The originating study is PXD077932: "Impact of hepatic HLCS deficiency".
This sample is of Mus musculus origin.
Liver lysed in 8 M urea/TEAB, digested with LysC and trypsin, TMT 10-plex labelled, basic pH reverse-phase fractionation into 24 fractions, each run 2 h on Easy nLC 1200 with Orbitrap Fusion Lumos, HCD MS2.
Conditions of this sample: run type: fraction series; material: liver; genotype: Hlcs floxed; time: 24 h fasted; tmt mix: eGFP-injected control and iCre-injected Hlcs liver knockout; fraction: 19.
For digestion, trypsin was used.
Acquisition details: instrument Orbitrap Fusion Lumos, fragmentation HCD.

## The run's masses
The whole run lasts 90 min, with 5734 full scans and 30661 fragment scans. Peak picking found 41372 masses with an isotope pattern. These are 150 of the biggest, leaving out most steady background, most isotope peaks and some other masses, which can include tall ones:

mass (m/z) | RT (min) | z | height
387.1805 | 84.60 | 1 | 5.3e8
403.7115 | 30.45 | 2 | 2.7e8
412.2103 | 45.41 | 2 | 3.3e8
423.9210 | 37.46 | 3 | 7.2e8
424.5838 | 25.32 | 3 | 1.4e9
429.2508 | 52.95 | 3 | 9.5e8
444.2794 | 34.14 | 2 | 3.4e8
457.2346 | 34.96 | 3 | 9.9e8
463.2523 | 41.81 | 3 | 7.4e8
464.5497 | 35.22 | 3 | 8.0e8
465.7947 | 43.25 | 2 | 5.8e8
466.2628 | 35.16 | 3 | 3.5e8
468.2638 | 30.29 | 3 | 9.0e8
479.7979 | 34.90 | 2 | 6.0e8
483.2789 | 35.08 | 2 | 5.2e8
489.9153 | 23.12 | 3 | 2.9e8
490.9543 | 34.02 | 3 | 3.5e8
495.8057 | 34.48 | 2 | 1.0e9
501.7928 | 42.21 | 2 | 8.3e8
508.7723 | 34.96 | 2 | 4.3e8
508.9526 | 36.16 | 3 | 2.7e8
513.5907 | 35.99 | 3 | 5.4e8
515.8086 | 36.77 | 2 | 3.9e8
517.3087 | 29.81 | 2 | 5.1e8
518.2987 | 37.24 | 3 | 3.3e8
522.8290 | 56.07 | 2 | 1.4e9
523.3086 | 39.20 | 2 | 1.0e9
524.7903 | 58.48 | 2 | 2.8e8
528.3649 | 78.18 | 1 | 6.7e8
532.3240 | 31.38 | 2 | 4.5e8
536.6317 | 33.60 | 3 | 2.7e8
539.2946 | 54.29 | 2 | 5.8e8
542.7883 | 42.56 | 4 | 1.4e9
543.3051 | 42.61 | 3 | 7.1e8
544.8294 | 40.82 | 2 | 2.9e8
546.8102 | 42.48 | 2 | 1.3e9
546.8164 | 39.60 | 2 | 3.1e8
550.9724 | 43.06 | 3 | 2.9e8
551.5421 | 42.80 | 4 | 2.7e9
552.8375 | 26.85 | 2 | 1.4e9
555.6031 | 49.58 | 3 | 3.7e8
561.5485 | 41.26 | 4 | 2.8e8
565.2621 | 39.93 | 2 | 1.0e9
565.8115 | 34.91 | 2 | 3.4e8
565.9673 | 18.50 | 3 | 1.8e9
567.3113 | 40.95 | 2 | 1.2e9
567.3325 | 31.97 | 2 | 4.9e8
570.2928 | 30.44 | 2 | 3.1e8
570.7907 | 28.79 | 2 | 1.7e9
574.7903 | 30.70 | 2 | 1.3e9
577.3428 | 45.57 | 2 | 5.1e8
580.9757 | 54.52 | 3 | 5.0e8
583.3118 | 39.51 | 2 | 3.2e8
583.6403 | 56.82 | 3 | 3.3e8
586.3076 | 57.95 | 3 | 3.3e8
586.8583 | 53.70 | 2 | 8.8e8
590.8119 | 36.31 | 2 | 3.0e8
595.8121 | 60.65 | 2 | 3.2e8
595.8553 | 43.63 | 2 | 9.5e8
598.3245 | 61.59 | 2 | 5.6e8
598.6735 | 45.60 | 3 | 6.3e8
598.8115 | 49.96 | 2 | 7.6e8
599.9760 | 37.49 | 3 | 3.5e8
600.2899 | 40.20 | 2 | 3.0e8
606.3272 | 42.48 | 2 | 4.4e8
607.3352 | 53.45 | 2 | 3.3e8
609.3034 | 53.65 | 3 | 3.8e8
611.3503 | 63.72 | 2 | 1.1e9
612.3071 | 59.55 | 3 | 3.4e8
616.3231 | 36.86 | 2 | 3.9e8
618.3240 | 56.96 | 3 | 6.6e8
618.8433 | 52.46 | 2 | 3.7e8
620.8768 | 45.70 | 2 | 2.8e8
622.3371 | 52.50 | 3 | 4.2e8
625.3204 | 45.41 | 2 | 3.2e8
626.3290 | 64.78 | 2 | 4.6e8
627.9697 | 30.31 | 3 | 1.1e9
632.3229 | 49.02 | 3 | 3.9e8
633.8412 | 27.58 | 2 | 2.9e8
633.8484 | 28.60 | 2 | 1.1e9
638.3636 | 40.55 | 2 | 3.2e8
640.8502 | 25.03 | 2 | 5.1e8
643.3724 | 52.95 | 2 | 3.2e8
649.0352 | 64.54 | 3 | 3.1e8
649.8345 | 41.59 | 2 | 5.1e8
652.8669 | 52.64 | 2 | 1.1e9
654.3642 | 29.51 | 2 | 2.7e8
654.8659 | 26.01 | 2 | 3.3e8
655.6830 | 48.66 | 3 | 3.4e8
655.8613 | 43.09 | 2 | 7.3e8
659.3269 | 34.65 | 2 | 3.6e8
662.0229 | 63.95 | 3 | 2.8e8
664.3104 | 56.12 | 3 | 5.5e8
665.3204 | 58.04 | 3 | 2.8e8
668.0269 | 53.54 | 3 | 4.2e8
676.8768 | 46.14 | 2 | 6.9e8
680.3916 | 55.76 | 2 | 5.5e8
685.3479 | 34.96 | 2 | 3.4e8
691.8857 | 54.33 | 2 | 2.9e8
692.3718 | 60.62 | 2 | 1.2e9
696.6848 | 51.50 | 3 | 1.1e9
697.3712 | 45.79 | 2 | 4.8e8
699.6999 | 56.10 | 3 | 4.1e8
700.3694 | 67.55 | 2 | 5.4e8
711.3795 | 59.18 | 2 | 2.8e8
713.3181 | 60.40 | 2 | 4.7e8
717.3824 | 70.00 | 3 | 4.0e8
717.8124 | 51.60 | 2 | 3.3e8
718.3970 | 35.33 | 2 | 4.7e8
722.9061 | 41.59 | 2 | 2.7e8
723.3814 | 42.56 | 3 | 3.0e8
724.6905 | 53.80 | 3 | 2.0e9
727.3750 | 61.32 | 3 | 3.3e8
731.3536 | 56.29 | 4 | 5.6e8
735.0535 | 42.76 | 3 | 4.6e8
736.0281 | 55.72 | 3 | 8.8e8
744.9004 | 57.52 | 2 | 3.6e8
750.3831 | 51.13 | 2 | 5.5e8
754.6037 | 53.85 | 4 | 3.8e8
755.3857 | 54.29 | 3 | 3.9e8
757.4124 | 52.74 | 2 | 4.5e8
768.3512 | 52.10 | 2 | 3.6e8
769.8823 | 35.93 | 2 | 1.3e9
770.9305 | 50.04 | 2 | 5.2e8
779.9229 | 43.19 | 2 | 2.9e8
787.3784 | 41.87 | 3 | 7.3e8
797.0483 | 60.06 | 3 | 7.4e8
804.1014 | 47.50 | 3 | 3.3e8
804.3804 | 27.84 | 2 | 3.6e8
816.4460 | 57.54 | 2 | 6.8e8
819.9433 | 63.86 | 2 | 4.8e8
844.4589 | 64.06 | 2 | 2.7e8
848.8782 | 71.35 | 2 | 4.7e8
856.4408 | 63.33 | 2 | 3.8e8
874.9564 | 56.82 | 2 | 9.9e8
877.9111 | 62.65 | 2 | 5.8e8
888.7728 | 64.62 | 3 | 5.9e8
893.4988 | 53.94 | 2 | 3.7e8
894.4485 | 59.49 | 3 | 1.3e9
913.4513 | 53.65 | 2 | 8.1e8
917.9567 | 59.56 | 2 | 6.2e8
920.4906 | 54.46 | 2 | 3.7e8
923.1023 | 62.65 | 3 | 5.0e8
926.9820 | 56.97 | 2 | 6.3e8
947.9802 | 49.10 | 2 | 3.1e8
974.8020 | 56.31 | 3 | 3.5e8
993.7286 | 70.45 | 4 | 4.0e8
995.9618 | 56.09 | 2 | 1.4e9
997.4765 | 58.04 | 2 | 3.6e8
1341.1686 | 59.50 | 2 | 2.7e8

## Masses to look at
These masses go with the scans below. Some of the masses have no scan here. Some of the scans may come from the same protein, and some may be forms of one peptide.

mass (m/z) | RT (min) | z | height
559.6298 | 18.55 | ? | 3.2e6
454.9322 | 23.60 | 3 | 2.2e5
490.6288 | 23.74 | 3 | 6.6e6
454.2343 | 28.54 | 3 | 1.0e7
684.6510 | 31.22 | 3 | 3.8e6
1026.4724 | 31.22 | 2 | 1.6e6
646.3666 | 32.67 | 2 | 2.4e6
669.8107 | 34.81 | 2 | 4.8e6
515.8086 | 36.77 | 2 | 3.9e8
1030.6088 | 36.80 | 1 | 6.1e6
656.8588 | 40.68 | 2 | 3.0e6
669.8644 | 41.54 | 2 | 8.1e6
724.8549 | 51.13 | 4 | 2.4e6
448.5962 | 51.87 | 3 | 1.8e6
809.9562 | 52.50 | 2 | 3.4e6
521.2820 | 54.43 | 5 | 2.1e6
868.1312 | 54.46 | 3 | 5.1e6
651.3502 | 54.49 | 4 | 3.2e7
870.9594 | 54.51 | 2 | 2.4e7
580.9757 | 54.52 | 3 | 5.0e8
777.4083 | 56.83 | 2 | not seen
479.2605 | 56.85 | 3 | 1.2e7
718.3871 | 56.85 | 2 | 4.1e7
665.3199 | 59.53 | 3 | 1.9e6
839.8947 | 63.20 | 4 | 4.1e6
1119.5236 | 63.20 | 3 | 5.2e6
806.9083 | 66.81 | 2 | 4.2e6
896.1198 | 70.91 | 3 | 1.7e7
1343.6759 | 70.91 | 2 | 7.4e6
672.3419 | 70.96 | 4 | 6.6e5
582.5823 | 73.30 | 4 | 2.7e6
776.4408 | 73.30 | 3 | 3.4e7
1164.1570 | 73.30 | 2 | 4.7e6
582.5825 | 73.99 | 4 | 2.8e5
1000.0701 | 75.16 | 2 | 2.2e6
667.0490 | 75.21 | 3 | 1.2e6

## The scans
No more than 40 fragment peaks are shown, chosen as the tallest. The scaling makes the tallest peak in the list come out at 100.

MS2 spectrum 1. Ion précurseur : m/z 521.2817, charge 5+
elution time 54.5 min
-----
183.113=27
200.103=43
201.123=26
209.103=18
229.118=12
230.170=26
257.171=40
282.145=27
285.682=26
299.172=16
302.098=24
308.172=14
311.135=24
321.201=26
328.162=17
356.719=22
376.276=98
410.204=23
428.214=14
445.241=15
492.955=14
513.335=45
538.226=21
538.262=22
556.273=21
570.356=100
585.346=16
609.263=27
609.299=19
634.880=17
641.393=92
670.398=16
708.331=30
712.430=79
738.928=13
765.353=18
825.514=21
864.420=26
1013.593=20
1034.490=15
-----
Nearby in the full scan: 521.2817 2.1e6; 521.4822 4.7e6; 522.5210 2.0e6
Annotated peaks: 376.276 = y1; 513.335 = y2; 257.171 = y2(2+); 570.356 = y3; 285.682 = y3(2+); 641.393 = y4; 321.201 = y4(2+); 712.430 = y5; 356.719 = y5(2+); 825.514 = y6; 1013.593 = y8; 585.346 = y10(2+); 634.880 = y11(2+); 670.398 = y12(2+); 738.928 = y13(2+); 492.955 = y13(3+); 229.118 = b2; 428.214 = b4; 556.273 = b5; 282.145 = b3-H2O; 410.204 = b4-H2O; 538.262 = b5-H2O; 609.299 = b6-H2O; 201.123 = a2; 200.103 = AQ internal; 209.103 = HA internal; 299.172 = VAQ internal; 302.098 = DAD internal; 308.172 = VHA internal; 328.162 = AQQ internal; 230.170 = cleaved tag
Matches: {"EVAQQAVDADVHAVGVSTLAAGHK[TMT6plex]": 0.99}

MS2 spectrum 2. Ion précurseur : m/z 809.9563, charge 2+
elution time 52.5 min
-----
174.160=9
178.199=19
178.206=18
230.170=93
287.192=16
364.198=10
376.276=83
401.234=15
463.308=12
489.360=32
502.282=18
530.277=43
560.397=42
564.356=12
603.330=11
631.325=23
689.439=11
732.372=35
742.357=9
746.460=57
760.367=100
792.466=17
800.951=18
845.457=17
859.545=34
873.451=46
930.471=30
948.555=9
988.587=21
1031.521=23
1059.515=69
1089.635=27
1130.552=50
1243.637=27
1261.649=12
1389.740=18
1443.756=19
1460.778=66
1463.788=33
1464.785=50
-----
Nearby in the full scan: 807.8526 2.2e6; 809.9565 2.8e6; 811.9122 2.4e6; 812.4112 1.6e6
Annotated peaks: 376.276 = y1; 489.360 = y2; 560.397 = y3; 689.439 = y4; 746.460 = y5; 859.545 = y6; 988.587 = y7; 1089.635 = y8; 287.192 = b1; 401.234 = b2; 530.277 = b3; 631.325 = b4; 760.367 = b5; 873.451 = b6; 930.471 = b7; 1059.515 = b8; 1130.552 = b9; 1243.637 = b10; 742.357 = b5-H2O; 502.282 = a3; 603.330 = a4; 732.372 = a5; 845.457 = a6; 1031.521 = a8; 800.951 = p-H2O(2+); 230.170 = cleaved tag
Matches: {"[TMT6plex]-GNETEIGEALK[TMT6plex]": 0.99}

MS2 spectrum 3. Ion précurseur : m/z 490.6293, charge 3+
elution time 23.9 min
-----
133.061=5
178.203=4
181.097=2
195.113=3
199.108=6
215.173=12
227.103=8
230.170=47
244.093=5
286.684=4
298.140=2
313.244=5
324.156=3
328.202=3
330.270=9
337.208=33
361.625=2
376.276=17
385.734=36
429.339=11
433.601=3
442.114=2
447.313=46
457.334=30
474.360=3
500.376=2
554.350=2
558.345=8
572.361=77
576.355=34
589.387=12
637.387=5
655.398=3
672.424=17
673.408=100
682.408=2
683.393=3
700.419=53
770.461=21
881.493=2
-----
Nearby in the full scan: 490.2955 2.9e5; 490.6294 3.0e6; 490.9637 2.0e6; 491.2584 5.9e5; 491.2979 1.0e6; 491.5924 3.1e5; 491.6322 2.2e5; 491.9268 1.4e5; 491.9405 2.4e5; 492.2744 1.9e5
Annotated peaks: 376.276 = y1; 447.313 = y2; 576.355 = y3; 673.408 = y4; 337.208 = y4(2+); 770.461 = y5; 385.734 = y5(2+); 457.334 = b2; 572.361 = b3; 286.684 = b3(2+); 700.419 = b4; 558.345 = y3-H2O; 655.398 = y4-H2O; 328.202 = y4-H2O(2+); 881.493 = y6-NH3; 554.350 = b3-H2O; 682.408 = b4-H2O; 683.393 = b4-NH3; 330.270 = a1; 429.339 = a2; 672.424 = a4; 195.113 = PP internal; 199.108 = PE-CO internal; 227.103 = PE internal; 244.093 = DQ internal; 298.140 = PEA internal; 324.156 = PPE internal; 230.170 = cleaved tag
Matches: {"[TMT6plex]-KVDQPPEAK[TMT6plex]": 0.75, "K[TMT6plex]VDQPPEAK[TMT6plex]": 0.25}
Localization is not certain.

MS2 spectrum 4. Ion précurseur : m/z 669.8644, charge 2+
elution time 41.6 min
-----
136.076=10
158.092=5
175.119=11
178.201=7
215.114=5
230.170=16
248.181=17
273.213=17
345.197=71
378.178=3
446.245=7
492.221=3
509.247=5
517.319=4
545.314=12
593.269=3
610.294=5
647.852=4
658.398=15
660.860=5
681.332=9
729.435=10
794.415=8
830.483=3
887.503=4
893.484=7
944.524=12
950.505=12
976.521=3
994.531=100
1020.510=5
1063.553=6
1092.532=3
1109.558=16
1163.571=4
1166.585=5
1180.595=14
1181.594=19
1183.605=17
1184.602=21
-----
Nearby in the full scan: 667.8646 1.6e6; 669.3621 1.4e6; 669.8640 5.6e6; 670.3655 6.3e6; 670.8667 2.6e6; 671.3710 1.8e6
Annotated peaks: 175.119 = y1; 509.247 = y5; 610.294 = y6; 681.332 = y7; 794.415 = y8; 893.484 = y9; 994.531 = y10; 345.197 = b1; 446.245 = b2; 545.314 = b3; 658.398 = b4; 729.435 = b5; 830.483 = b6; 887.503 = b7; 944.524 = b8; 158.092 = y1-NH3; 215.114 = y2-NH3; 378.178 = y3-NH3; 492.221 = y5-NH3; 593.269 = y6-NH3; 976.521 = y10-H2O; 517.319 = a3; 660.860 = p-H2O(2+); 136.076 = immonium Y; 230.170 = cleaved tag
Matches: {"[TMT6plex]-N[Deamidated]TVIATGGYGR": 0.99}

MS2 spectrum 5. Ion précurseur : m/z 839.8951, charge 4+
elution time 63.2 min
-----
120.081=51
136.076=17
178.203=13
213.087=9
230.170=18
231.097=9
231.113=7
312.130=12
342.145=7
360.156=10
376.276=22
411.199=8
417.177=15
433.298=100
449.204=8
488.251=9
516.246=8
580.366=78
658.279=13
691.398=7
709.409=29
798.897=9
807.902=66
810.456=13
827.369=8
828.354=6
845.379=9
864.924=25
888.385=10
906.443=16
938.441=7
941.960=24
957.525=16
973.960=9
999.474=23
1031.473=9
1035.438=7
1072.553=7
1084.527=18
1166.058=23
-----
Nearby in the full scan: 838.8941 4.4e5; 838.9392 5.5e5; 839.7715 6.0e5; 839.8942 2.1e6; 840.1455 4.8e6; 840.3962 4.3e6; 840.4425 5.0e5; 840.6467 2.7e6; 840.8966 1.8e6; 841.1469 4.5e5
Annotated peaks: 376.276 = y1; 433.298 = y2; 580.366 = y3; 709.409 = y4; 810.456 = y5; 957.525 = y6; 1072.553 = y7; 807.902 = y12(2+); 864.924 = y13(2+); 938.441 = y14(2+); 973.960 = y15(2+); 1031.473 = y16(2+); 231.097 = b2; 691.398 = y4-H2O; 798.897 = y12-H2O(2+); 906.443 = y14-CH4SO(2+); 941.960 = y15-CH4SO(2+); 999.474 = y16-CH4SO(2+); 213.087 = b2-H2O; 360.156 = b3-H2O; 417.177 = b4-H2O; 516.246 = b5-H2O; 845.379 = b8-H2O; 449.204 = YGID internal; 658.279 = PSSRDD internal; 120.081 = immonium F; 136.076 = immonium Y; 230.170 = cleaved tag
Matches: {"ETFGVNNTVYGIDAM[Oxidation]NPSSRDDFTEFGK[TMT6plex]": 0.90}

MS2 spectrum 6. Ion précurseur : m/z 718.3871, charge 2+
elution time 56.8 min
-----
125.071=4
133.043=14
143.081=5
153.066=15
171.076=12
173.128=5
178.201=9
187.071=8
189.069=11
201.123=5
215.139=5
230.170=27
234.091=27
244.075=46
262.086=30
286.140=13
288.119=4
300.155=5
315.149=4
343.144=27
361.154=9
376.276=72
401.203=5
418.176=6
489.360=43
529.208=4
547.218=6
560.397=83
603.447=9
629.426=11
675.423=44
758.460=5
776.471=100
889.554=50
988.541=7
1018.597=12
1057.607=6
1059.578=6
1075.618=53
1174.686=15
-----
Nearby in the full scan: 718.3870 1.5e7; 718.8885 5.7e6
Annotated peaks: 376.276 = y1; 489.360 = y2; 560.397 = y3; 675.423 = y4; 776.471 = y5; 889.554 = y6; 1018.597 = y7; 1075.618 = y8; 1174.686 = y9; 262.086 = b2; 361.154 = b3; 418.176 = b4; 547.218 = b5; 758.460 = y5-H2O; 1057.607 = y8-H2O; 244.075 = b2-H2O; 343.144 = b3-H2O; 529.208 = b5-H2O; 133.043 = a1; 234.091 = a2; 173.128 = TV-CO internal; 187.071 = GE internal; 201.123 = TV internal; 215.139 = IT internal; 286.140 = VGE internal; 288.119 = TDA internal; 300.155 = GEI internal; 401.203 = GEIT internal; 230.170 = cleaved tag
Matches: {"C[Carbamidomethyl]TVGEITDALK[TMT6plex]": 0.99}

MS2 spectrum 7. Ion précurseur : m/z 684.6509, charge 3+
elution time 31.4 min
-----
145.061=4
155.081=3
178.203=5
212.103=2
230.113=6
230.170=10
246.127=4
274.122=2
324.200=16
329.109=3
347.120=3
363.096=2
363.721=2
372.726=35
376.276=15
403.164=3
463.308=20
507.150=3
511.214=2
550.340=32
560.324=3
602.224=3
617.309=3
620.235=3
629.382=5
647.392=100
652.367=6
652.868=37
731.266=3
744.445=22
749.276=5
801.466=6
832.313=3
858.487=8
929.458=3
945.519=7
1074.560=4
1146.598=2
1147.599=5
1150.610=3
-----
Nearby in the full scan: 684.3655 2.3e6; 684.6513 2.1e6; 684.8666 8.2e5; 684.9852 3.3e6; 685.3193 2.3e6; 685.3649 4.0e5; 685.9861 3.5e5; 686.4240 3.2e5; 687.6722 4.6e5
Annotated peaks: 376.276 = y1; 463.308 = y2; 550.340 = y3; 647.392 = y4; 324.200 = y4(2+); 744.445 = y5; 372.726 = y5(2+); 801.466 = y6; 858.487 = y7; 945.519 = y8; 1074.560 = y9; 145.061 = b2; 347.120 = b4; 507.150 = b5; 620.235 = b6; 749.276 = b7; 629.382 = y4-H2O; 363.721 = y5-H2O(2+); 329.109 = b4-H2O; 602.224 = b6-H2O; 731.266 = b7-H2O; 832.313 = b8-H2O; 155.081 = GP internal; 212.103 = GGP internal; 230.113 = TQ internal; 246.127 = C[Carbamidomethyl]L-CO internal; 274.122 = C[Carbamidomethyl]L internal; 363.096 = SDC[Carbamidomethyl] internal; 403.164 = C[Carbamidomethyl]LE internal; 230.170 = cleaved tag
Matches: {"SGSDC[Carbamidomethyl]LETQESGGPPSSK[TMT6plex]": 0.99}

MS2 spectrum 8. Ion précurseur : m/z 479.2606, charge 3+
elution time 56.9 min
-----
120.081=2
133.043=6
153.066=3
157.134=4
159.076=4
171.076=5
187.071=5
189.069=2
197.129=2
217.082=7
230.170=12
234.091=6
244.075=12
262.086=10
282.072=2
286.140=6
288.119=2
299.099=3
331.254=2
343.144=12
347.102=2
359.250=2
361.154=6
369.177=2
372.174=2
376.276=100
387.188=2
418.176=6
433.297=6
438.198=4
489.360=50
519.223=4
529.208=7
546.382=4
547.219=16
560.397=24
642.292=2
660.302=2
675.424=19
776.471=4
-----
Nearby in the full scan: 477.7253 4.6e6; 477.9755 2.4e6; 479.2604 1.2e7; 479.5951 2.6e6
Same neutral mass as scan 6, in a different charge state and at about the same time. Shared peaks include scan 6's b3, b4, b5, y1, y2, y3, y4 and y5.
Annotated peaks: 376.276 = y1; 489.360 = y2; 560.397 = y3; 675.424 = y4; 776.471 = y5; 262.086 = b2; 361.154 = b3; 418.176 = b4; 547.219 = b5; 660.302 = b6; 359.250 = y1-NH3; 244.075 = b2-H2O; 343.144 = b3-H2O; 529.208 = b5-H2O; 642.292 = b6-H2O; 133.043 = a1; 234.091 = a2; 519.223 = a5; 159.076 = GE-CO internal; 187.071 = GE internal; 217.082 = TD internal; 286.140 = VGE internal; 288.119 = TDA internal; 387.188 = TVGE internal; 230.170 = cleaved tag
Matches: {"C[Carbamidomethyl]TVGEITDALK[TMT6plex]": 0.99}

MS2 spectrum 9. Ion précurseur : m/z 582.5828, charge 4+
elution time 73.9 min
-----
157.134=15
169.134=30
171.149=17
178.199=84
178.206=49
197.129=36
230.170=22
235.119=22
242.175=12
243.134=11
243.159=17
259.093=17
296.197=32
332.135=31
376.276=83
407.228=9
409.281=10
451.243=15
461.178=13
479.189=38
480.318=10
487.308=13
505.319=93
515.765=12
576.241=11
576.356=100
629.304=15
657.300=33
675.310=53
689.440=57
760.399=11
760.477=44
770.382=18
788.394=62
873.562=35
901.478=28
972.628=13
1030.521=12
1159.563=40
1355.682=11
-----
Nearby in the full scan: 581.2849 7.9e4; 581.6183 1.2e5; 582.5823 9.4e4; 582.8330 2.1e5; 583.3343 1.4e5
Annotated peaks: 376.276 = y1; 505.319 = y2; 576.356 = y3; 689.440 = y4; 760.477 = y5; 873.562 = y6; 972.628 = y7; 235.119 = b2; 479.189 = b4; 576.241 = b5; 675.310 = b6; 788.394 = b7; 901.478 = b8; 451.243 = b8(2+); 1030.521 = b9; 515.765 = b9(2+); 1159.563 = b10; 1355.682 = b12; 487.308 = y2-H2O; 332.135 = b3-H2O; 461.178 = b4-H2O; 657.300 = b6-H2O; 770.382 = b7-H2O; 760.399 = a7; 169.134 = PV-CO internal; 197.129 = PV internal; 243.134 = LE internal; 259.093 = EE internal; 296.197 = PVV internal; 409.281 = PVVL internal; 480.318 = PVVLA internal; 230.170 = cleaved tag
Matches: {"HPDEPVLLEEPVVLALAEK[TMT6plex]": 0.99}

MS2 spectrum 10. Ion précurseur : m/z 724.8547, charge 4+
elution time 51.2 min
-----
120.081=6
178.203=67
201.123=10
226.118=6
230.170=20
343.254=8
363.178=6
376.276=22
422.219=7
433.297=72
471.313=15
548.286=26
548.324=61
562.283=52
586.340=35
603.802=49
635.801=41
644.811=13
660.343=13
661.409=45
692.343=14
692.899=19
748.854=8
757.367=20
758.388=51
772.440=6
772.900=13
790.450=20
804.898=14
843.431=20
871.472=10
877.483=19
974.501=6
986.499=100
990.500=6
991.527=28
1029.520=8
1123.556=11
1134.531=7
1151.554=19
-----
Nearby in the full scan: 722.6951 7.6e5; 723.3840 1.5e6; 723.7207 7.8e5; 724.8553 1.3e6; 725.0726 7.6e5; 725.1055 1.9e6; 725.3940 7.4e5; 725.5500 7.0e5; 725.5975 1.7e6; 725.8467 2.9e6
Annotated peaks: 376.276 = y1; 433.297 = y2; 548.324 = y3; 661.409 = y4; 790.450 = y5; 877.483 = y6; 991.527 = y7; 1151.554 = y8; 644.811 = y9(2+); 757.367 = y11(2+); 343.254 = b1; 471.313 = b2; 586.340 = b3; 758.388 = b5; 871.472 = b6; 986.499 = b7; 1123.556 = b8; 562.283 = b8(2+); 635.801 = b9(2+); 692.343 = b10(2+); 804.898 = b12(2+); 772.440 = y5-H2O; 974.501 = y7-NH3; 1134.531 = y8-NH3; 748.854 = y11-NH3(2+); 226.118 = PQ internal; 363.178 = PQH internal; 230.170 = cleaved tag
Matches: {"[TMT6plex]-LQN[Deamidated]GDLDHM[Oxidation]IPQHC[Carbamidomethyl]NSELDGK[TMT6plex]": 0.99}

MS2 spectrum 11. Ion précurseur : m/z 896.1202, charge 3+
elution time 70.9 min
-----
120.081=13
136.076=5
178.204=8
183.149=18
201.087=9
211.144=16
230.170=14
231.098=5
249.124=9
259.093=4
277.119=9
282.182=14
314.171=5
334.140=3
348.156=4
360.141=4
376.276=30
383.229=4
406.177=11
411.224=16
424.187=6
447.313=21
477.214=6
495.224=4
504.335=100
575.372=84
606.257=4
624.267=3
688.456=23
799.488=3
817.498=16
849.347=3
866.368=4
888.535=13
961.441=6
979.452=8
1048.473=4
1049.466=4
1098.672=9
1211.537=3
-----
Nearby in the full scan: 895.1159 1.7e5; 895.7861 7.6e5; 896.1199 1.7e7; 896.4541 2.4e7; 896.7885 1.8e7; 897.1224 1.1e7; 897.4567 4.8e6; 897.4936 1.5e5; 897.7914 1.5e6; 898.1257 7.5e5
Annotated peaks: 376.276 = y1; 447.313 = y2; 504.335 = y3; 575.372 = y4; 688.456 = y5; 817.498 = y6; 888.535 = y7; 1098.672 = y9; 277.119 = b2; 424.187 = b3; 495.224 = b4; 624.267 = b5; 866.368 = b7; 979.452 = b8; 799.488 = y6-H2O; 406.177 = b3-H2O; 477.214 = b4-H2O; 606.257 = b5-H2O; 849.347 = b7-NH3; 961.441 = b8-H2O; 1048.473 = b9-H2O; 1049.466 = b9-NH3; 1211.537 = b10-H2O; 249.124 = a2; 183.149 = PL-CO internal; 201.087 = AE internal; 211.144 = PL internal; 231.098 = TE internal; 259.093 = EE internal; 282.182 = PLA internal; 314.171 = LAE internal; 348.156 = FAE internal; 360.141 = TEE internal; 411.224 = EPLA internal; 120.081 = immonium F; 136.076 = immonium Y; 230.170 = cleaved tag
Matches: {"EFFAEQNLSYTEEPLAEIAGAK[TMT6plex]": 0.99}

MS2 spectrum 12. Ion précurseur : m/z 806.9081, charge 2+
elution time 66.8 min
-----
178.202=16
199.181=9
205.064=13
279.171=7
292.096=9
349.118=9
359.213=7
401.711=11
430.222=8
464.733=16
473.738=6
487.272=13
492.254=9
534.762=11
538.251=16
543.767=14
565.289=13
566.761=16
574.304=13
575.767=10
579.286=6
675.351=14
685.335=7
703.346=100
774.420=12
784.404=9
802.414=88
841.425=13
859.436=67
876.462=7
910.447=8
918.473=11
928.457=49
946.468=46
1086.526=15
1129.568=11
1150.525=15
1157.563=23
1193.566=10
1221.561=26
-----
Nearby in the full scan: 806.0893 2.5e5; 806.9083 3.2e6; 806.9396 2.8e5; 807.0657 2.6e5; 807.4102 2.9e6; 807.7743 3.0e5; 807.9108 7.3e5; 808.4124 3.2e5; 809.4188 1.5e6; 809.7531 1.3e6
Annotated peaks: 279.171 = y2; 359.213 = b1; 487.272 = b2; 574.304 = b3; 703.346 = b4; 802.414 = b5; 859.436 = b6; 946.468 = b7; 1150.525 = b9; 1221.561 = b10; 685.335 = b4-H2O; 784.404 = b5-H2O; 841.425 = b6-H2O; 928.457 = b7-H2O; 1086.526 = b9-CH4SO; 1157.563 = b10-CH4SO; 675.351 = a4; 774.420 = a5; 918.473 = a7; 1193.566 = a10; 205.064 = M[Oxidation]G internal; 292.096 = GSM[Oxidation] internal; 349.118 = GSM[Oxidation]G internal
Matches: {"[TMT6plex]-EQSEVGSM[Oxidation]GALLF": 0.99}

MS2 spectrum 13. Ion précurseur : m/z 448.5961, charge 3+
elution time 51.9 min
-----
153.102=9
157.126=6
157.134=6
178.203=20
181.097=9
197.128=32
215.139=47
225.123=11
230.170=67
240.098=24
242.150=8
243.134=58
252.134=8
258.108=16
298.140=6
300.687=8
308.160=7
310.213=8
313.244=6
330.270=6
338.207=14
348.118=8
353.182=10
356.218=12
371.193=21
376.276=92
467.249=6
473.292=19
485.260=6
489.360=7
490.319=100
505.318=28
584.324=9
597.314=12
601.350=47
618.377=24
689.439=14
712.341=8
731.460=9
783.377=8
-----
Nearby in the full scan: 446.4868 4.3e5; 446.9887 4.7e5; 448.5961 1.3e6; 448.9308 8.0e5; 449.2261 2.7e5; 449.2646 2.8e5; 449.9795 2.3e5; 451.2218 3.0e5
Annotated peaks: 376.276 = y1; 490.319 = y2; 618.377 = y3; 731.460 = y4; 243.134 = b2; 356.218 = b3; 485.260 = b4; 473.292 = y2-NH3; 601.350 = y3-NH3; 225.123 = b2-H2O; 338.207 = b3-H2O; 467.249 = b4-H2O; 215.139 = a2; 240.098 = EQ-H2O internal; 242.150 = QL internal; 258.108 = EQ internal; 353.182 = IEQ-H2O internal; 371.193 = IEQ internal; 230.170 = cleaved tag
Matches: {"ELIEQLQNK[TMT6plex]": 0.98}

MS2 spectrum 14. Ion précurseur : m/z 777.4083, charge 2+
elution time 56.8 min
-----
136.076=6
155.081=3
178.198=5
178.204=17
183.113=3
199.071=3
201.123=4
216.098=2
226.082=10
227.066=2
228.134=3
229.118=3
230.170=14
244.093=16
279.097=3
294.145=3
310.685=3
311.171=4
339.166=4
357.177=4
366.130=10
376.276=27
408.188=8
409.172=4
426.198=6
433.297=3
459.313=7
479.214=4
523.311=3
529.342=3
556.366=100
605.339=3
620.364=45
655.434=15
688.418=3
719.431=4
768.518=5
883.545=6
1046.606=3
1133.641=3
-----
Annotated peaks: 376.276 = y1; 523.311 = y2; 620.364 = y3; 719.431 = y4; 244.093 = b2; 357.177 = b3; 459.313 = y2-CH4SO; 556.366 = y3-CH4SO; 655.434 = y4-CH4SO; 768.518 = y5-CH4SO; 883.545 = y6-CH4SO; 1046.606 = y7-CH4SO; 1133.641 = y8-CH4SO; 226.082 = b2-H2O; 227.066 = b2-NH3; 339.166 = b3-H2O; 426.198 = b4-H2O; 216.098 = a2; 366.130 = SYD internal; 479.214 = LSYD internal; 136.076 = immonium Y; 230.170 = cleaved tag
Matches: {"ENLSYDLVPM[Oxidation]K[TMT6plex]": 0.99}

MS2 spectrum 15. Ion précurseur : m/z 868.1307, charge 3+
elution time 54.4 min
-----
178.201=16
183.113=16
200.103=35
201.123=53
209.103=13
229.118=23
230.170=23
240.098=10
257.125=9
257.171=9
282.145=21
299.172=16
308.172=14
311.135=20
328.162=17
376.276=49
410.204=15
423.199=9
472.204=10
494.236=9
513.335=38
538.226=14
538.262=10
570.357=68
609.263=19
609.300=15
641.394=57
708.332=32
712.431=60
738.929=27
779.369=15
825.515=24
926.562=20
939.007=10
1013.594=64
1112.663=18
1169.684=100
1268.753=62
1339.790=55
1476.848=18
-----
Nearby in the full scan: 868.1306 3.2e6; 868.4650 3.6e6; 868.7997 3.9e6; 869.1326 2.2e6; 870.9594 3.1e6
Same neutral mass as scan 1, in a different charge state and at about the same time. The peaks in common include that scan's y2, y2(2+), y3, y4, y5, y6, y8 and y13(2+).
Annotated peaks: 376.276 = y1; 513.335 = y2; 257.171 = y2(2+); 570.357 = y3; 641.394 = y4; 712.431 = y5; 825.515 = y6; 926.562 = y7; 1013.594 = y8; 1112.663 = y9; 1169.684 = y10; 1268.753 = y11; 1339.790 = y12; 1476.848 = y13; 738.929 = y13(2+); 939.007 = y17(2+); 229.118 = b2; 282.145 = b3-H2O; 410.204 = b4-H2O; 538.262 = b5-H2O; 609.300 = b6-H2O; 201.123 = a2; 200.103 = AQ internal; 209.103 = HA internal; 257.125 = QQ internal; 299.172 = VAQ internal; 308.172 = VHA internal; 328.162 = AQQ internal; 423.199 = ADVH internal; 230.170 = cleaved tag
Matches: {"EVAQQAVDADVHAVGVSTLAAGHK[TMT6plex]": 0.99}

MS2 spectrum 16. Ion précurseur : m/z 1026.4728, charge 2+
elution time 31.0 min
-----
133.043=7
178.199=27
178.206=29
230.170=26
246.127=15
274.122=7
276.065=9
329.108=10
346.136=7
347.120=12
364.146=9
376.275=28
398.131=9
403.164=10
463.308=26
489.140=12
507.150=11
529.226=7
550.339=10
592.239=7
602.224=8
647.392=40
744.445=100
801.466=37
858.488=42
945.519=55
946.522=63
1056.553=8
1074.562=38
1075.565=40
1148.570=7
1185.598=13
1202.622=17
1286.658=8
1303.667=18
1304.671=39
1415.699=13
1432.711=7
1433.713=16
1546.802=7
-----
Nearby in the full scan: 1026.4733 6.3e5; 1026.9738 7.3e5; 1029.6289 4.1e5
The same neutral mass as scan 7, in a different charge state and at about the same time. Recurring here: scan 7's y2, y3, y4, y5, y6, y7, y8 and y9.
Annotated peaks: 376.275 = y1; 463.308 = y2; 550.339 = y3; 647.392 = y4; 744.445 = y5; 801.466 = y6; 858.488 = y7; 945.519 = y8; 1074.562 = y9; 1202.622 = y10; 1303.667 = y11; 1432.711 = y12; 347.120 = b4; 507.150 = b5; 1056.553 = y9-H2O; 1185.598 = y10-NH3; 329.108 = b4-H2O; 489.140 = b5-H2O; 602.224 = b6-H2O; 246.127 = C[Carbamidomethyl]L-CO internal; 274.122 = C[Carbamidomethyl]L internal; 276.065 = DC[Carbamidomethyl] internal; 403.164 = C[Carbamidomethyl]LE internal; 133.043 = immonium C(cam); 230.170 = cleaved tag; 946.522 = y8 M+1; 1075.565 = y9 M+1
Matches: {"SGSDC[Carbamidomethyl]LETQESGGPPSSK[TMT6plex]": 0.99}

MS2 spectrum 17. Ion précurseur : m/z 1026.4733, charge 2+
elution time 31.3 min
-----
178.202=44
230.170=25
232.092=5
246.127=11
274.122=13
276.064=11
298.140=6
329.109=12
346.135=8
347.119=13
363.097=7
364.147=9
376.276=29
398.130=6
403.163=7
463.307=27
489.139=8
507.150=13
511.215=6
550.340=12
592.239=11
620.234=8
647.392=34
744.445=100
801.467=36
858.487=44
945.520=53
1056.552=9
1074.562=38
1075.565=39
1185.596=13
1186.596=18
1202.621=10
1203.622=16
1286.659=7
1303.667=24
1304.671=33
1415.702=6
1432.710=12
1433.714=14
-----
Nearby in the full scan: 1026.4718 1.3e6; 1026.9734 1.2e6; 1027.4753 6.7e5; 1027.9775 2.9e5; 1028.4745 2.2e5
The same precursor as scan 16 and at about the same time. Recurring here: that scan's y5, y6, y7, y8, y9, y10, y11 and y12.
Annotated peaks: 376.276 = y1; 463.307 = y2; 550.340 = y3; 647.392 = y4; 744.445 = y5; 801.467 = y6; 858.487 = y7; 945.520 = y8; 1074.562 = y9; 1202.621 = y10; 1303.667 = y11; 1432.710 = y12; 232.092 = b3; 347.119 = b4; 507.150 = b5; 620.234 = b6; 1056.552 = y9-H2O; 1185.596 = y10-NH3; 329.109 = b4-H2O; 489.139 = b5-H2O; 592.239 = a6; 246.127 = C[Carbamidomethyl]L-CO internal; 274.122 = C[Carbamidomethyl]L internal; 276.064 = DC[Carbamidomethyl] internal; 363.097 = SDC[Carbamidomethyl] internal; 403.163 = C[Carbamidomethyl]LE internal; 230.170 = cleaved tag; 1075.565 = y9 M+1; 1186.596 = y10-NH3 M+1; 1304.671 = y11 M+1; 1433.714 = y12 M+1
Matches: {"SGSDC[Carbamidomethyl]LETQESGGPPSSK[TMT6plex]": 0.99}

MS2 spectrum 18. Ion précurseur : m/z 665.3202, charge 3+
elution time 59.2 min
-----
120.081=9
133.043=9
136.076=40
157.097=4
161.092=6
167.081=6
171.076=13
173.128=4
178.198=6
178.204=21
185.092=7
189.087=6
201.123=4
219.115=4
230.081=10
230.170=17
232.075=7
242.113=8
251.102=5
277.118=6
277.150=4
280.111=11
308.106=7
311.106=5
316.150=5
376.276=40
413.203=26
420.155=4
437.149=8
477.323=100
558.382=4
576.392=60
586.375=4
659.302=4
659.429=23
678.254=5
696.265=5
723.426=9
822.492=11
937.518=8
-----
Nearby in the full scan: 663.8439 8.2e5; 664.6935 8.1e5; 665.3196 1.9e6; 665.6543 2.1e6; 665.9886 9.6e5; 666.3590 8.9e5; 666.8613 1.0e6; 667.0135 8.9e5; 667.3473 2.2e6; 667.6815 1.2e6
Annotated peaks: none made
Matches: no reliable match

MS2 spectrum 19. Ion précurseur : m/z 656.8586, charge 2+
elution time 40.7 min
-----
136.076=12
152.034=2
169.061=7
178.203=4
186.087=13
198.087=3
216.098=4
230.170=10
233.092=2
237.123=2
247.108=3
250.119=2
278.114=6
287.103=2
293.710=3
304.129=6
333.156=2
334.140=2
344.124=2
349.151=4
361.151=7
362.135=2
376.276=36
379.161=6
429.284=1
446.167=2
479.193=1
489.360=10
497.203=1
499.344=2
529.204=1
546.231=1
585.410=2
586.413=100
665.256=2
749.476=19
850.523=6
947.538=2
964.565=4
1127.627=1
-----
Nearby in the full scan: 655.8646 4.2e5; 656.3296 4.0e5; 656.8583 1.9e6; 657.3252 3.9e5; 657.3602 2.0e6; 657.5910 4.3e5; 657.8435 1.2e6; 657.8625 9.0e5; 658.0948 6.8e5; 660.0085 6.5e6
Annotated peaks: 376.276 = y1; 489.360 = y2; 586.413 = y3; 749.476 = y4; 850.523 = y5; 964.565 = y6; 1127.627 = y7; 186.087 = b2; 349.151 = b3; 947.538 = y6-NH3; 169.061 = b2-NH3; 446.167 = b4-NH3; 546.231 = b5-H2O; 198.087 = NT-H2O internal; 216.098 = NT internal; 250.119 = YN-CO internal; 278.114 = YN internal; 361.151 = YNT-H2O internal; 379.161 = YNT internal; 136.076 = immonium Y; 230.170 = cleaved tag
Matches: {"GQYNTYPIK[TMT6plex]": 0.99}

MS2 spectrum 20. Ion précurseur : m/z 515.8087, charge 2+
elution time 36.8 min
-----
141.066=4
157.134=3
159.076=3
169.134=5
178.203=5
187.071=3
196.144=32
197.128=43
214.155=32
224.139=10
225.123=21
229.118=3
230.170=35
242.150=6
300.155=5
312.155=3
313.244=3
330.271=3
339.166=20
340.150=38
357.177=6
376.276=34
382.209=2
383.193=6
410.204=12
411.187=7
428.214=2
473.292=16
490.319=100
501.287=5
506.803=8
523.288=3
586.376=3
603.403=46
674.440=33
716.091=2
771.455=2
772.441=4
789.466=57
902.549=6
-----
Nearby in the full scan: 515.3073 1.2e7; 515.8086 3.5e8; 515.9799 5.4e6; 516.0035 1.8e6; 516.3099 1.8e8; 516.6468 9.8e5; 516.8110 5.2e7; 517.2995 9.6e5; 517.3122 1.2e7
Annotated peaks: 376.276 = y1; 490.319 = y2; 603.403 = y3; 674.440 = y4; 789.466 = y5; 902.549 = y6; 242.150 = b2; 357.177 = b3; 428.214 = b4; 473.292 = y2-NH3; 586.376 = y3-NH3; 771.455 = y5-H2O; 772.441 = y5-NH3; 224.139 = b2-H2O; 225.123 = b2-NH3; 339.166 = b3-H2O; 340.150 = b3-NH3; 410.204 = b4-H2O; 411.187 = b4-NH3; 523.288 = b5-H2O; 214.155 = a2; 506.803 = p-H2O(2+); 159.076 = DA-CO internal; 187.071 = DA internal; 229.118 = LD internal; 300.155 = LDA internal; 230.170 = cleaved tag
Matches: {"QLDALNK[TMT6plex]": 0.98}

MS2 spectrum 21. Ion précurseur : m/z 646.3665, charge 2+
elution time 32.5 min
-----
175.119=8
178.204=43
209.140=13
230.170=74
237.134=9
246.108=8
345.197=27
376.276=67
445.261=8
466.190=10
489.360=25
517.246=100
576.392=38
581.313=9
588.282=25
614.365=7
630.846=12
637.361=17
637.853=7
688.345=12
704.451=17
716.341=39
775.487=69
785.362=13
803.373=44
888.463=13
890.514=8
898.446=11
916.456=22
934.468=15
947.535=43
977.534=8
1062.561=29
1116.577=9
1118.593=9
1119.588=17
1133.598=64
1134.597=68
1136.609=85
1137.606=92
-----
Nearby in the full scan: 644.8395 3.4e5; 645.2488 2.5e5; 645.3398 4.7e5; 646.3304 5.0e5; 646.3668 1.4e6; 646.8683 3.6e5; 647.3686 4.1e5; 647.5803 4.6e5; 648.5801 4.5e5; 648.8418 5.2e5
Annotated peaks: 376.276 = y1; 489.360 = y2; 576.392 = y3; 704.451 = y4; 775.487 = y5; 890.514 = y6; 947.535 = y7; 345.197 = b1; 517.246 = b3; 588.282 = b4; 716.341 = b5; 803.373 = b6; 916.456 = b7; 785.362 = b6-H2O; 898.446 = b7-H2O; 688.345 = a5; 888.463 = a7; 637.361 = p-H2O(2+); 637.853 = p-NH3(2+); 230.170 = cleaved tag
Matches: {"[TMT6plex]-DGDAQSLK[TMT6plex]": 0.99}

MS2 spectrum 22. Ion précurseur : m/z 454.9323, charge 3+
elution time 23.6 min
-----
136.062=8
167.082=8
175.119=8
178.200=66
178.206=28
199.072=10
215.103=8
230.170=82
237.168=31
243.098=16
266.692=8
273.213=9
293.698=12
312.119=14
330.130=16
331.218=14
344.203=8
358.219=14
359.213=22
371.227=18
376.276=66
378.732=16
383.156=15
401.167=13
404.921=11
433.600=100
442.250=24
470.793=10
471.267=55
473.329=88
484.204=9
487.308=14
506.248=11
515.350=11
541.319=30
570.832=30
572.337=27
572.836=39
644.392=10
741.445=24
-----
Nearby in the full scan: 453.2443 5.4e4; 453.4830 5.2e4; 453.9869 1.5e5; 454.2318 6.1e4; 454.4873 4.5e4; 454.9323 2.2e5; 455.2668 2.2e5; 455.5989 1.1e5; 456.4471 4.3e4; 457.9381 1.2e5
Annotated peaks: 376.276 = y1; 266.692 = y2(2+); 359.213 = b1; 506.248 = b2; 515.350 = y2-NH3; 644.392 = y3-NH3; 741.445 = y4-NH3; 371.227 = y4-NH3(2+); 442.250 = b2-CH4SO; 541.319 = b3-CH4SO; 433.600 = p-CH4SO(3+); 230.170 = cleaved tag
Matches: {"[TMT6plex]-EM[Oxidation]VPERK[TMT6plex]": 0.99}

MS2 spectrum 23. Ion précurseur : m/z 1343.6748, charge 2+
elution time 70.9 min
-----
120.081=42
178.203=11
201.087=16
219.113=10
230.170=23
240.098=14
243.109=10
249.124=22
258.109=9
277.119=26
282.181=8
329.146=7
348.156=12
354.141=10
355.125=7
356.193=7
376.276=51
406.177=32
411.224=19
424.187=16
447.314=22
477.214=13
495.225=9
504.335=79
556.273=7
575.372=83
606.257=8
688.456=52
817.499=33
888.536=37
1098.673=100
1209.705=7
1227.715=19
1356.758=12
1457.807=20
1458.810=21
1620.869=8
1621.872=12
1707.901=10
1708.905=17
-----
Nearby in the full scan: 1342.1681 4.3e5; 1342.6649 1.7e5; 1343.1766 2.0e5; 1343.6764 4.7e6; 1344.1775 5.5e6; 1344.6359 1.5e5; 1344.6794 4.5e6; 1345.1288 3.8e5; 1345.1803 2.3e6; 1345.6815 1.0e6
Same neutral mass as scan 11, in a different charge state and at about the same time. Shared peaks include that scan's y1, y2, y3, y4, y5, y6, y7 and y9.
Annotated peaks: 376.276 = y1; 447.314 = y2; 504.335 = y3; 575.372 = y4; 688.456 = y5; 817.499 = y6; 888.536 = y7; 1098.673 = y9; 1227.715 = y10; 1356.758 = y11; 1457.807 = y12; 1620.869 = y13; 1707.901 = y14; 277.119 = b2; 424.187 = b3; 495.225 = b4; 1209.705 = y10-H2O; 406.177 = b3-H2O; 477.214 = b4-H2O; 606.257 = b5-H2O; 249.124 = a2; 201.087 = AE internal; 219.113 = FA internal; 240.098 = EQ-H2O internal; 243.109 = QN internal; 258.109 = EQ internal; 282.181 = PLA internal; 329.146 = AEQ internal; 348.156 = FAE internal; 356.193 = QNL internal; 411.224 = EPLA internal; 120.081 = immonium F; 230.170 = cleaved tag; 1458.810 = y12 M+1; 1621.872 = y13 M+1; 1708.905 = y14 M+1
Matches: {"EFFAEQNLSYTEEPLAEIAGAK[TMT6plex]": 0.99}

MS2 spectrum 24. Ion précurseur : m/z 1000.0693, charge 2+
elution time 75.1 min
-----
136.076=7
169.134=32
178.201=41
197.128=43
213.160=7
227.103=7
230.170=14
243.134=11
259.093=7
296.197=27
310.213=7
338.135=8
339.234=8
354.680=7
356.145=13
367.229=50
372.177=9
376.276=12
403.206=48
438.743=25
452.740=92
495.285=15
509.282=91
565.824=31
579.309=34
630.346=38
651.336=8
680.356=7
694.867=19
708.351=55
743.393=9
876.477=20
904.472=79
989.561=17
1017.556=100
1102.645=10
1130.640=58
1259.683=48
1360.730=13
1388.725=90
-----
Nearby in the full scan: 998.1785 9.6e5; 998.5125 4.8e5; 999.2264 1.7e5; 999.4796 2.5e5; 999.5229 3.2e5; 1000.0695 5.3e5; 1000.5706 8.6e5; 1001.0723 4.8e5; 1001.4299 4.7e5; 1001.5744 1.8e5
Annotated peaks: 367.229 = b1; 579.309 = b3; 708.351 = b4; 904.472 = b6; 1017.556 = b7; 1130.640 = b8; 565.824 = b8(2+); 1259.683 = b9; 630.346 = b9(2+); 1388.725 = b10; 694.867 = b10(2+); 743.393 = b11(2+); 339.234 = a1; 680.356 = a4; 876.477 = a6; 989.561 = a7; 1102.645 = a8; 1360.730 = a10; 169.134 = PV-CO internal; 197.128 = PV internal; 213.160 = VL internal; 227.103 = EP internal; 243.134 = LE internal; 259.093 = EE internal; 296.197 = PVV internal; 310.213 = PVL internal; 338.135 = EEP-H2O internal; 356.145 = EEP internal; 372.177 = LEE internal; 651.336 = PDEPVL internal; 230.170 = cleaved tag
Matches: {"[TMT6plex]-HPDEPVLLEEPVVLAL": 0.99}

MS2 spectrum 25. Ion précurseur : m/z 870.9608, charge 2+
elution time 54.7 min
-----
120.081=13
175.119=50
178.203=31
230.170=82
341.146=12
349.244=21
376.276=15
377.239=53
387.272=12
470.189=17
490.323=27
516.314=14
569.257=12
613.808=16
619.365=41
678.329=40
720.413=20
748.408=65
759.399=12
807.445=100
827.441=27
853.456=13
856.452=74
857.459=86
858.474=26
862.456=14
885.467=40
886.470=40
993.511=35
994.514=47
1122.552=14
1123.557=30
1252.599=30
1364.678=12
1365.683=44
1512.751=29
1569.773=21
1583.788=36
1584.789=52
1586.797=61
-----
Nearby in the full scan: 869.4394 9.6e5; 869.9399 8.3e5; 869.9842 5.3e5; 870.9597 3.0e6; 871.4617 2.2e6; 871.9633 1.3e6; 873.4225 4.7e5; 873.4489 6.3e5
Annotated peaks: 175.119 = y1; 387.272 = y3; 516.314 = y4; 759.399 = y7; 856.452 = y8; 993.511 = y9; 1122.552 = y10; 1364.678 = y12; 377.239 = b1; 490.323 = b2; 619.365 = b3; 748.408 = b4; 885.467 = b5; 349.244 = a1; 720.413 = a4; 341.146 = PGGE internal; 470.189 = PGGEE internal; 569.257 = PGGEEV internal; 120.081 = immonium F; 230.170 = cleaved tag; 886.470 = b5 M+1
Matches: {"[TMT6plex]-FLEEHPGGEEVLR": 0.99}

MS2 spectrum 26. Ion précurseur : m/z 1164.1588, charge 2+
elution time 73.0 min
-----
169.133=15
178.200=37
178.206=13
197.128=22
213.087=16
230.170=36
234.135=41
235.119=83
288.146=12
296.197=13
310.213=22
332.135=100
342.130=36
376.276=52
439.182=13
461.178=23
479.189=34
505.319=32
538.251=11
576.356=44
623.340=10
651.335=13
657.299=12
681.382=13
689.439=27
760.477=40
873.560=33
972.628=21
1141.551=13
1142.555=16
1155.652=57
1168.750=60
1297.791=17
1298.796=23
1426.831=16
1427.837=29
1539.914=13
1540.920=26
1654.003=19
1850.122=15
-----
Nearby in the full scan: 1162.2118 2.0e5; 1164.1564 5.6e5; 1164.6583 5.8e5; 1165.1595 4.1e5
Same neutral mass as scan 9, at another charge. Recurring here: that scan's b4, y1, y2, y3, y4, y5, y6 and y7.
Annotated peaks: 376.276 = y1; 505.319 = y2; 576.356 = y3; 689.439 = y4; 760.477 = y5; 873.560 = y6; 972.628 = y7; 1168.750 = y9; 1297.791 = y10; 1426.831 = y11; 1539.914 = y12; 235.119 = b2; 479.189 = b4; 332.135 = b3-H2O; 461.178 = b4-H2O; 657.299 = b6-H2O; 1141.551 = b10-H2O; 1155.652 = p-NH3(2+); 169.133 = PV-CO internal; 197.128 = PV internal; 213.087 = PD internal; 296.197 = PVV internal; 310.213 = PVL internal; 342.130 = PDE internal; 439.182 = PDEP internal; 538.251 = PDEPV internal; 651.335 = PDEPVL internal; 681.382 = PVLLEE internal; 230.170 = cleaved tag; 1142.555 = b10-H2O M+1; 1298.796 = y10 M+1
Matches: {"HPDEPVLLEEPVVLALAEK[TMT6plex]": 0.99}

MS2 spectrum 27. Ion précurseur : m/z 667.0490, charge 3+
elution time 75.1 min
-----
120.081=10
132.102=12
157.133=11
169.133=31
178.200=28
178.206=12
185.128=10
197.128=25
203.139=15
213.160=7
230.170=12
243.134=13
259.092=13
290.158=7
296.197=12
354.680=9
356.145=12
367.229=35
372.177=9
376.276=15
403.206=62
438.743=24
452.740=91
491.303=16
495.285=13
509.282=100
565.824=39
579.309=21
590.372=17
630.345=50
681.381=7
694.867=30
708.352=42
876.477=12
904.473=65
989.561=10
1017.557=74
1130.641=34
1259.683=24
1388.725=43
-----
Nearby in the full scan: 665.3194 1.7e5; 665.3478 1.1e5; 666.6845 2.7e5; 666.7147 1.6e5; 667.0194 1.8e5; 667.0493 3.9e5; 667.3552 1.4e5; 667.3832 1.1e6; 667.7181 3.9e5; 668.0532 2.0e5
Same neutral mass as scan 24, at another charge and at about the same time. The peaks in common include scan 24's b6, b7, b8, b8(2+), b9, b9(2+), b10 and b10(2+).
Annotated peaks: 132.102 = y1; 203.139 = y2; 367.229 = b1; 579.309 = b3; 290.158 = b3(2+); 708.352 = b4; 354.680 = b4(2+); 403.206 = b5(2+); 904.473 = b6; 452.740 = b6(2+); 1017.557 = b7; 509.282 = b7(2+); 1130.641 = b8; 565.824 = b8(2+); 1259.683 = b9; 630.345 = b9(2+); 1388.725 = b10; 694.867 = b10(2+); 185.128 = y2-H2O; 876.477 = a6; 989.561 = a7; 169.133 = PV-CO internal; 197.128 = PV internal; 213.160 = VL internal; 243.134 = LE internal; 259.092 = EE internal; 296.197 = PVV internal; 356.145 = EEP internal; 372.177 = LEE internal; 681.381 = PVLLEE internal; 230.170 = cleaved tag
Matches: {"[TMT6plex]-HPDEPVLLEEPVVLAL": 0.99}

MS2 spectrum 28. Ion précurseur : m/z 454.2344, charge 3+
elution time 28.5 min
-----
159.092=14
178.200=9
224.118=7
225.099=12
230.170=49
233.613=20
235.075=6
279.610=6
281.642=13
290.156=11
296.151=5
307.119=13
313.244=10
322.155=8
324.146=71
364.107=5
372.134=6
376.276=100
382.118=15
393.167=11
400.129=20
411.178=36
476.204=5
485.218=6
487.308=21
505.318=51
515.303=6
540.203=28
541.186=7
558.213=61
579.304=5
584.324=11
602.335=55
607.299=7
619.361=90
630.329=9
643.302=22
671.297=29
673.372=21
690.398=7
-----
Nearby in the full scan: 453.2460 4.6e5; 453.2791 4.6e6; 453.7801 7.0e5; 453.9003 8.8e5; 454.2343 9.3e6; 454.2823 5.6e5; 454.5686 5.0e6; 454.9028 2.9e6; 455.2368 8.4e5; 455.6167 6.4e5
Annotated peaks: 376.276 = y1; 505.318 = y2; 619.361 = y3; 690.398 = y4; 324.146 = b2; 411.178 = b3; 558.213 = b4; 279.610 = b4(2+); 671.297 = b5; 487.308 = y2-H2O; 602.335 = y3-NH3; 673.372 = y4-NH3; 393.167 = b3-H2O; 540.203 = b4-H2O; 607.299 = b5-CH4SO; 296.151 = a2; 643.302 = a5; 225.099 = HS internal; 235.075 = SM[Oxidation] internal; 372.134 = HSM[Oxidation] internal; 485.218 = HSM[Oxidation]L internal; 159.092 = immonium W; 230.170 = cleaved tag
Matches: {"WHSM[Oxidation]LANEK[TMT6plex]": 0.99}

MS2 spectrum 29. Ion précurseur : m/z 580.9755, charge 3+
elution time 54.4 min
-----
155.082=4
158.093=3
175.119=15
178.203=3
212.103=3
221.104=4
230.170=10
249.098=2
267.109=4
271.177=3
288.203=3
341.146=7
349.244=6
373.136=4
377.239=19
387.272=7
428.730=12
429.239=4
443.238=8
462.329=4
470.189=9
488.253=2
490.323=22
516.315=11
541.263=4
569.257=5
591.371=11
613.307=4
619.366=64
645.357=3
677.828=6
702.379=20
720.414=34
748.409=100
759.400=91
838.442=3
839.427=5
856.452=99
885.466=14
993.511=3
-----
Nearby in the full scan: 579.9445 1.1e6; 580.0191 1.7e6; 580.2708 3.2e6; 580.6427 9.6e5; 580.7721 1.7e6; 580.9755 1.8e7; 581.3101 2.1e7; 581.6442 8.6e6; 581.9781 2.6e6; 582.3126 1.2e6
Same neutral mass as scan 25, in a different charge state and at about the same time. Shared peaks include that scan's b4, b5, y1, y3, y4, y7, y8 and y9.
Annotated peaks: 175.119 = y1; 288.203 = y2; 387.272 = y3; 516.315 = y4; 645.357 = y5; 702.379 = y6; 759.400 = y7; 856.452 = y8; 428.730 = y8(2+); 993.511 = y9; 377.239 = b1; 490.323 = b2; 619.366 = b3; 748.409 = b4; 885.466 = b5; 443.238 = b5(2+); 613.307 = b9(2+); 677.828 = b10(2+); 158.093 = y1-NH3; 271.177 = y2-NH3; 838.442 = y8-H2O; 839.427 = y8-NH3; 488.253 = y9-H2O(2+); 349.244 = a1; 462.329 = a2; 591.371 = a3; 720.414 = a4; 155.082 = PG internal; 212.103 = PGG internal; 249.098 = EH-H2O internal; 267.109 = EH internal; 341.146 = PGGE internal; 373.136 = GGEE internal; 470.189 = PGGEE internal; 569.257 = PGGEEV internal; 230.170 = cleaved tag
Matches: {"[TMT6plex]-FLEEHPGGEEVLR": 0.99}

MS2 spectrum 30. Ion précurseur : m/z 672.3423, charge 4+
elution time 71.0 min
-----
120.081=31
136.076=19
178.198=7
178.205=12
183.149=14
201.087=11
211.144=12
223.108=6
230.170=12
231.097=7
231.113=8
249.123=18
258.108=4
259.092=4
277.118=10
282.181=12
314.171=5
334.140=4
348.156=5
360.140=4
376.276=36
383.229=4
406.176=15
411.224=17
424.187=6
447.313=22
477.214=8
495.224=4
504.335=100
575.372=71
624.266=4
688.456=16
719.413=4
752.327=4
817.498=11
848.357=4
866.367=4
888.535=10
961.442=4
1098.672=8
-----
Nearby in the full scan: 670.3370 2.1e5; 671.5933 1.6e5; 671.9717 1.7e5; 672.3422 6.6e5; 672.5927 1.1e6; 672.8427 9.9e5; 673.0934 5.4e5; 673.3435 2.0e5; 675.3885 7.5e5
Same neutral mass as scan 11, in a different charge state and at about the same time. Shared peaks include that scan's y1, y2, y3, y4, y5, y6, y7 and y9.
Annotated peaks: 376.276 = y1; 447.313 = y2; 504.335 = y3; 575.372 = y4; 688.456 = y5; 817.498 = y6; 888.535 = y7; 1098.672 = y9; 277.118 = b2; 424.187 = b3; 495.224 = b4; 624.266 = b5; 752.327 = b6; 866.367 = b7; 406.176 = b3-H2O; 477.214 = b4-H2O; 848.357 = b7-H2O; 961.442 = b8-H2O; 249.123 = a2; 183.149 = PL-CO internal; 201.087 = AE internal; 211.144 = PL internal; 231.097 = TE internal; 258.108 = EQ internal; 259.092 = EE internal; 282.181 = PLA internal; 314.171 = LAE internal; 348.156 = FAE internal; 360.140 = TEE internal; 411.224 = EPLA internal; 120.081 = immonium F; 136.076 = immonium Y; 230.170 = cleaved tag
Matches: {"EFFAEQNLSYTEEPLAEIAGAK[TMT6plex]": 0.99}

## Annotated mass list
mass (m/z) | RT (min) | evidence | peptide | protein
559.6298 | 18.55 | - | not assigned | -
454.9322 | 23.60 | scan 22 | [TMT6plex]-EM[Oxidation]VPERK[TMT6plex] | Ppp4r2
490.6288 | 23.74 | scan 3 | [TMT6plex]-KVDQPPEAK[TMT6plex] (site uncertain) | Hsph1
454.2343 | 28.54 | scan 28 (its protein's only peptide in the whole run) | WHSM[Oxidation]LANEK[TMT6plex] | Spryd4 (rests on one peptide)
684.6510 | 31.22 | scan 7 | SGSDC[Carbamidomethyl]LETQESGGPPSSK[TMT6plex] | Ppp4r2
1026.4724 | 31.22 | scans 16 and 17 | SGSDC[Carbamidomethyl]LETQESGGPPSSK[TMT6plex] | Ppp4r2
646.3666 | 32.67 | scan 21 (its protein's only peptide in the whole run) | [TMT6plex]-DGDAQSLK[TMT6plex] | Usp15 (rests on one peptide)
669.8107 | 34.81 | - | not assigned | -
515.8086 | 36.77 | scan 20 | QLDALNK[TMT6plex] | Akr1a1 (or a close relative)
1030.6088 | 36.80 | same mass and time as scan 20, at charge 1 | QLDALNK[TMT6plex] | Akr1a1 (or a close relative)
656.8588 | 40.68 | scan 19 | GQYNTYPIK[TMT6plex] | Sec61a1
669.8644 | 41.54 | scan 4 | [TMT6plex]-N[Deamidated]TVIATGGYGR | Sdha
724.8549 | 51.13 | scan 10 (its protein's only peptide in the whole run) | [TMT6plex]-LQN[Deamidated]GDLDHM[Oxidation]IPQHC[Carbamidomethyl]NSELDGK[TMT6plex] | Slc39a14 (rests on one peptide)
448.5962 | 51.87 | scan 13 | ELIEQLQNK[TMT6plex] | Stip1 (or a close relative)
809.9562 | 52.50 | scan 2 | [TMT6plex]-GNETEIGEALK[TMT6plex] | Akr1a1
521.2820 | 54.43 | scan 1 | EVAQQAVDADVHAVGVSTLAAGHK[TMT6plex] | Mmut
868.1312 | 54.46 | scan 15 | EVAQQAVDADVHAVGVSTLAAGHK[TMT6plex] | Mmut
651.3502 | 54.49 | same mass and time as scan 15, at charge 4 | EVAQQAVDADVHAVGVSTLAAGHK[TMT6plex] | Mmut
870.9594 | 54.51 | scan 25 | [TMT6plex]-FLEEHPGGEEVLR | Cyb5a
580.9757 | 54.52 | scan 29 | [TMT6plex]-FLEEHPGGEEVLR | Cyb5a
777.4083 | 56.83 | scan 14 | ENLSYDLVPM[Oxidation]K[TMT6plex] | Hsph1
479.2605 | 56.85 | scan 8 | C[Carbamidomethyl]TVGEITDALK[TMT6plex] | Mmut
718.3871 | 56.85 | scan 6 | C[Carbamidomethyl]TVGEITDALK[TMT6plex] | Mmut
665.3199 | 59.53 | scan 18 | not assigned | -
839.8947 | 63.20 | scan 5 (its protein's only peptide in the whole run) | ETFGVNNTVYGIDAM[Oxidation]NPSSRDDFTEFGK[TMT6plex] | Eif3j1 (or a close relative) (rests on one peptide)
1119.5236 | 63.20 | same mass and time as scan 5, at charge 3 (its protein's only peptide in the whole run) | ETFGVNNTVYGIDAM[Oxidation]NPSSRDDFTEFGK[TMT6plex] | Eif3j1 (or a close relative) (rests on one peptide)
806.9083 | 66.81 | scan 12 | [TMT6plex]-EQSEVGSM[Oxidation]GALLF | Sec61a1
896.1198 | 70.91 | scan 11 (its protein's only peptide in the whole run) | EFFAEQNLSYTEEPLAEIAGAK[TMT6plex] | Tpmt (rests on one peptide)
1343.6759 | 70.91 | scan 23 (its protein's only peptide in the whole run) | EFFAEQNLSYTEEPLAEIAGAK[TMT6plex] | Tpmt (rests on one peptide)
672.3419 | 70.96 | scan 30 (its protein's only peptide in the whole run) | EFFAEQNLSYTEEPLAEIAGAK[TMT6plex] | Tpmt (rests on one peptide)
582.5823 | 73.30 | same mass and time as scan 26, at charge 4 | HPDEPVLLEEPVVLALAEK[TMT6plex] | Akr1a1
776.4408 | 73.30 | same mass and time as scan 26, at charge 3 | HPDEPVLLEEPVVLALAEK[TMT6plex] | Akr1a1
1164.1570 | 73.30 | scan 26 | HPDEPVLLEEPVVLALAEK[TMT6plex] | Akr1a1
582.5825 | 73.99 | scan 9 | HPDEPVLLEEPVVLALAEK[TMT6plex] | Akr1a1
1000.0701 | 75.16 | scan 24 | [TMT6plex]-HPDEPVLLEEPVVLAL | Akr1a1
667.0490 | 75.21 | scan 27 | [TMT6plex]-HPDEPVLLEEPVVLAL | Akr1a1

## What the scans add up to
- Scans 1, 6, 8 and 15: 2 peptides of Methylmalonyl-CoA mutase, mitochondrial (Mmut, P16332). These scans cover residues 558-568 and 654-677 of its 748 residues.
- Scans 2, 9, 20, 24, 26 and 27: 4 peptides of Aldo-keto reductase family 1 member A1 (Akr1a1, Q9JII6). These scans cover residues 51-61, 222-240 and 288-294 of its 325 residues. 1 of the peptides could also come from a close relative.
- Scans 3 and 14: 2 peptides of Heat shock protein 105 kDa (Hsph1, Q61699). These scans cover residues 85-95 and 578-586 of its 858 residues.
- Scans 7, 16, 17 and 22: 2 peptides of Serine/threonine-protein phosphatase 4 regulatory subunit 2 (Ppp4r2, Q0VGB7). These scans cover residues 319-325 and 373-390 of its 417 residues.
- Scans 12 and 19: 2 peptides of Protein transport protein Sec61 subunit alpha isoform 1 (Sec61a1, P61620). These scans cover residues 274-282 and 464-476 of its 476 residues.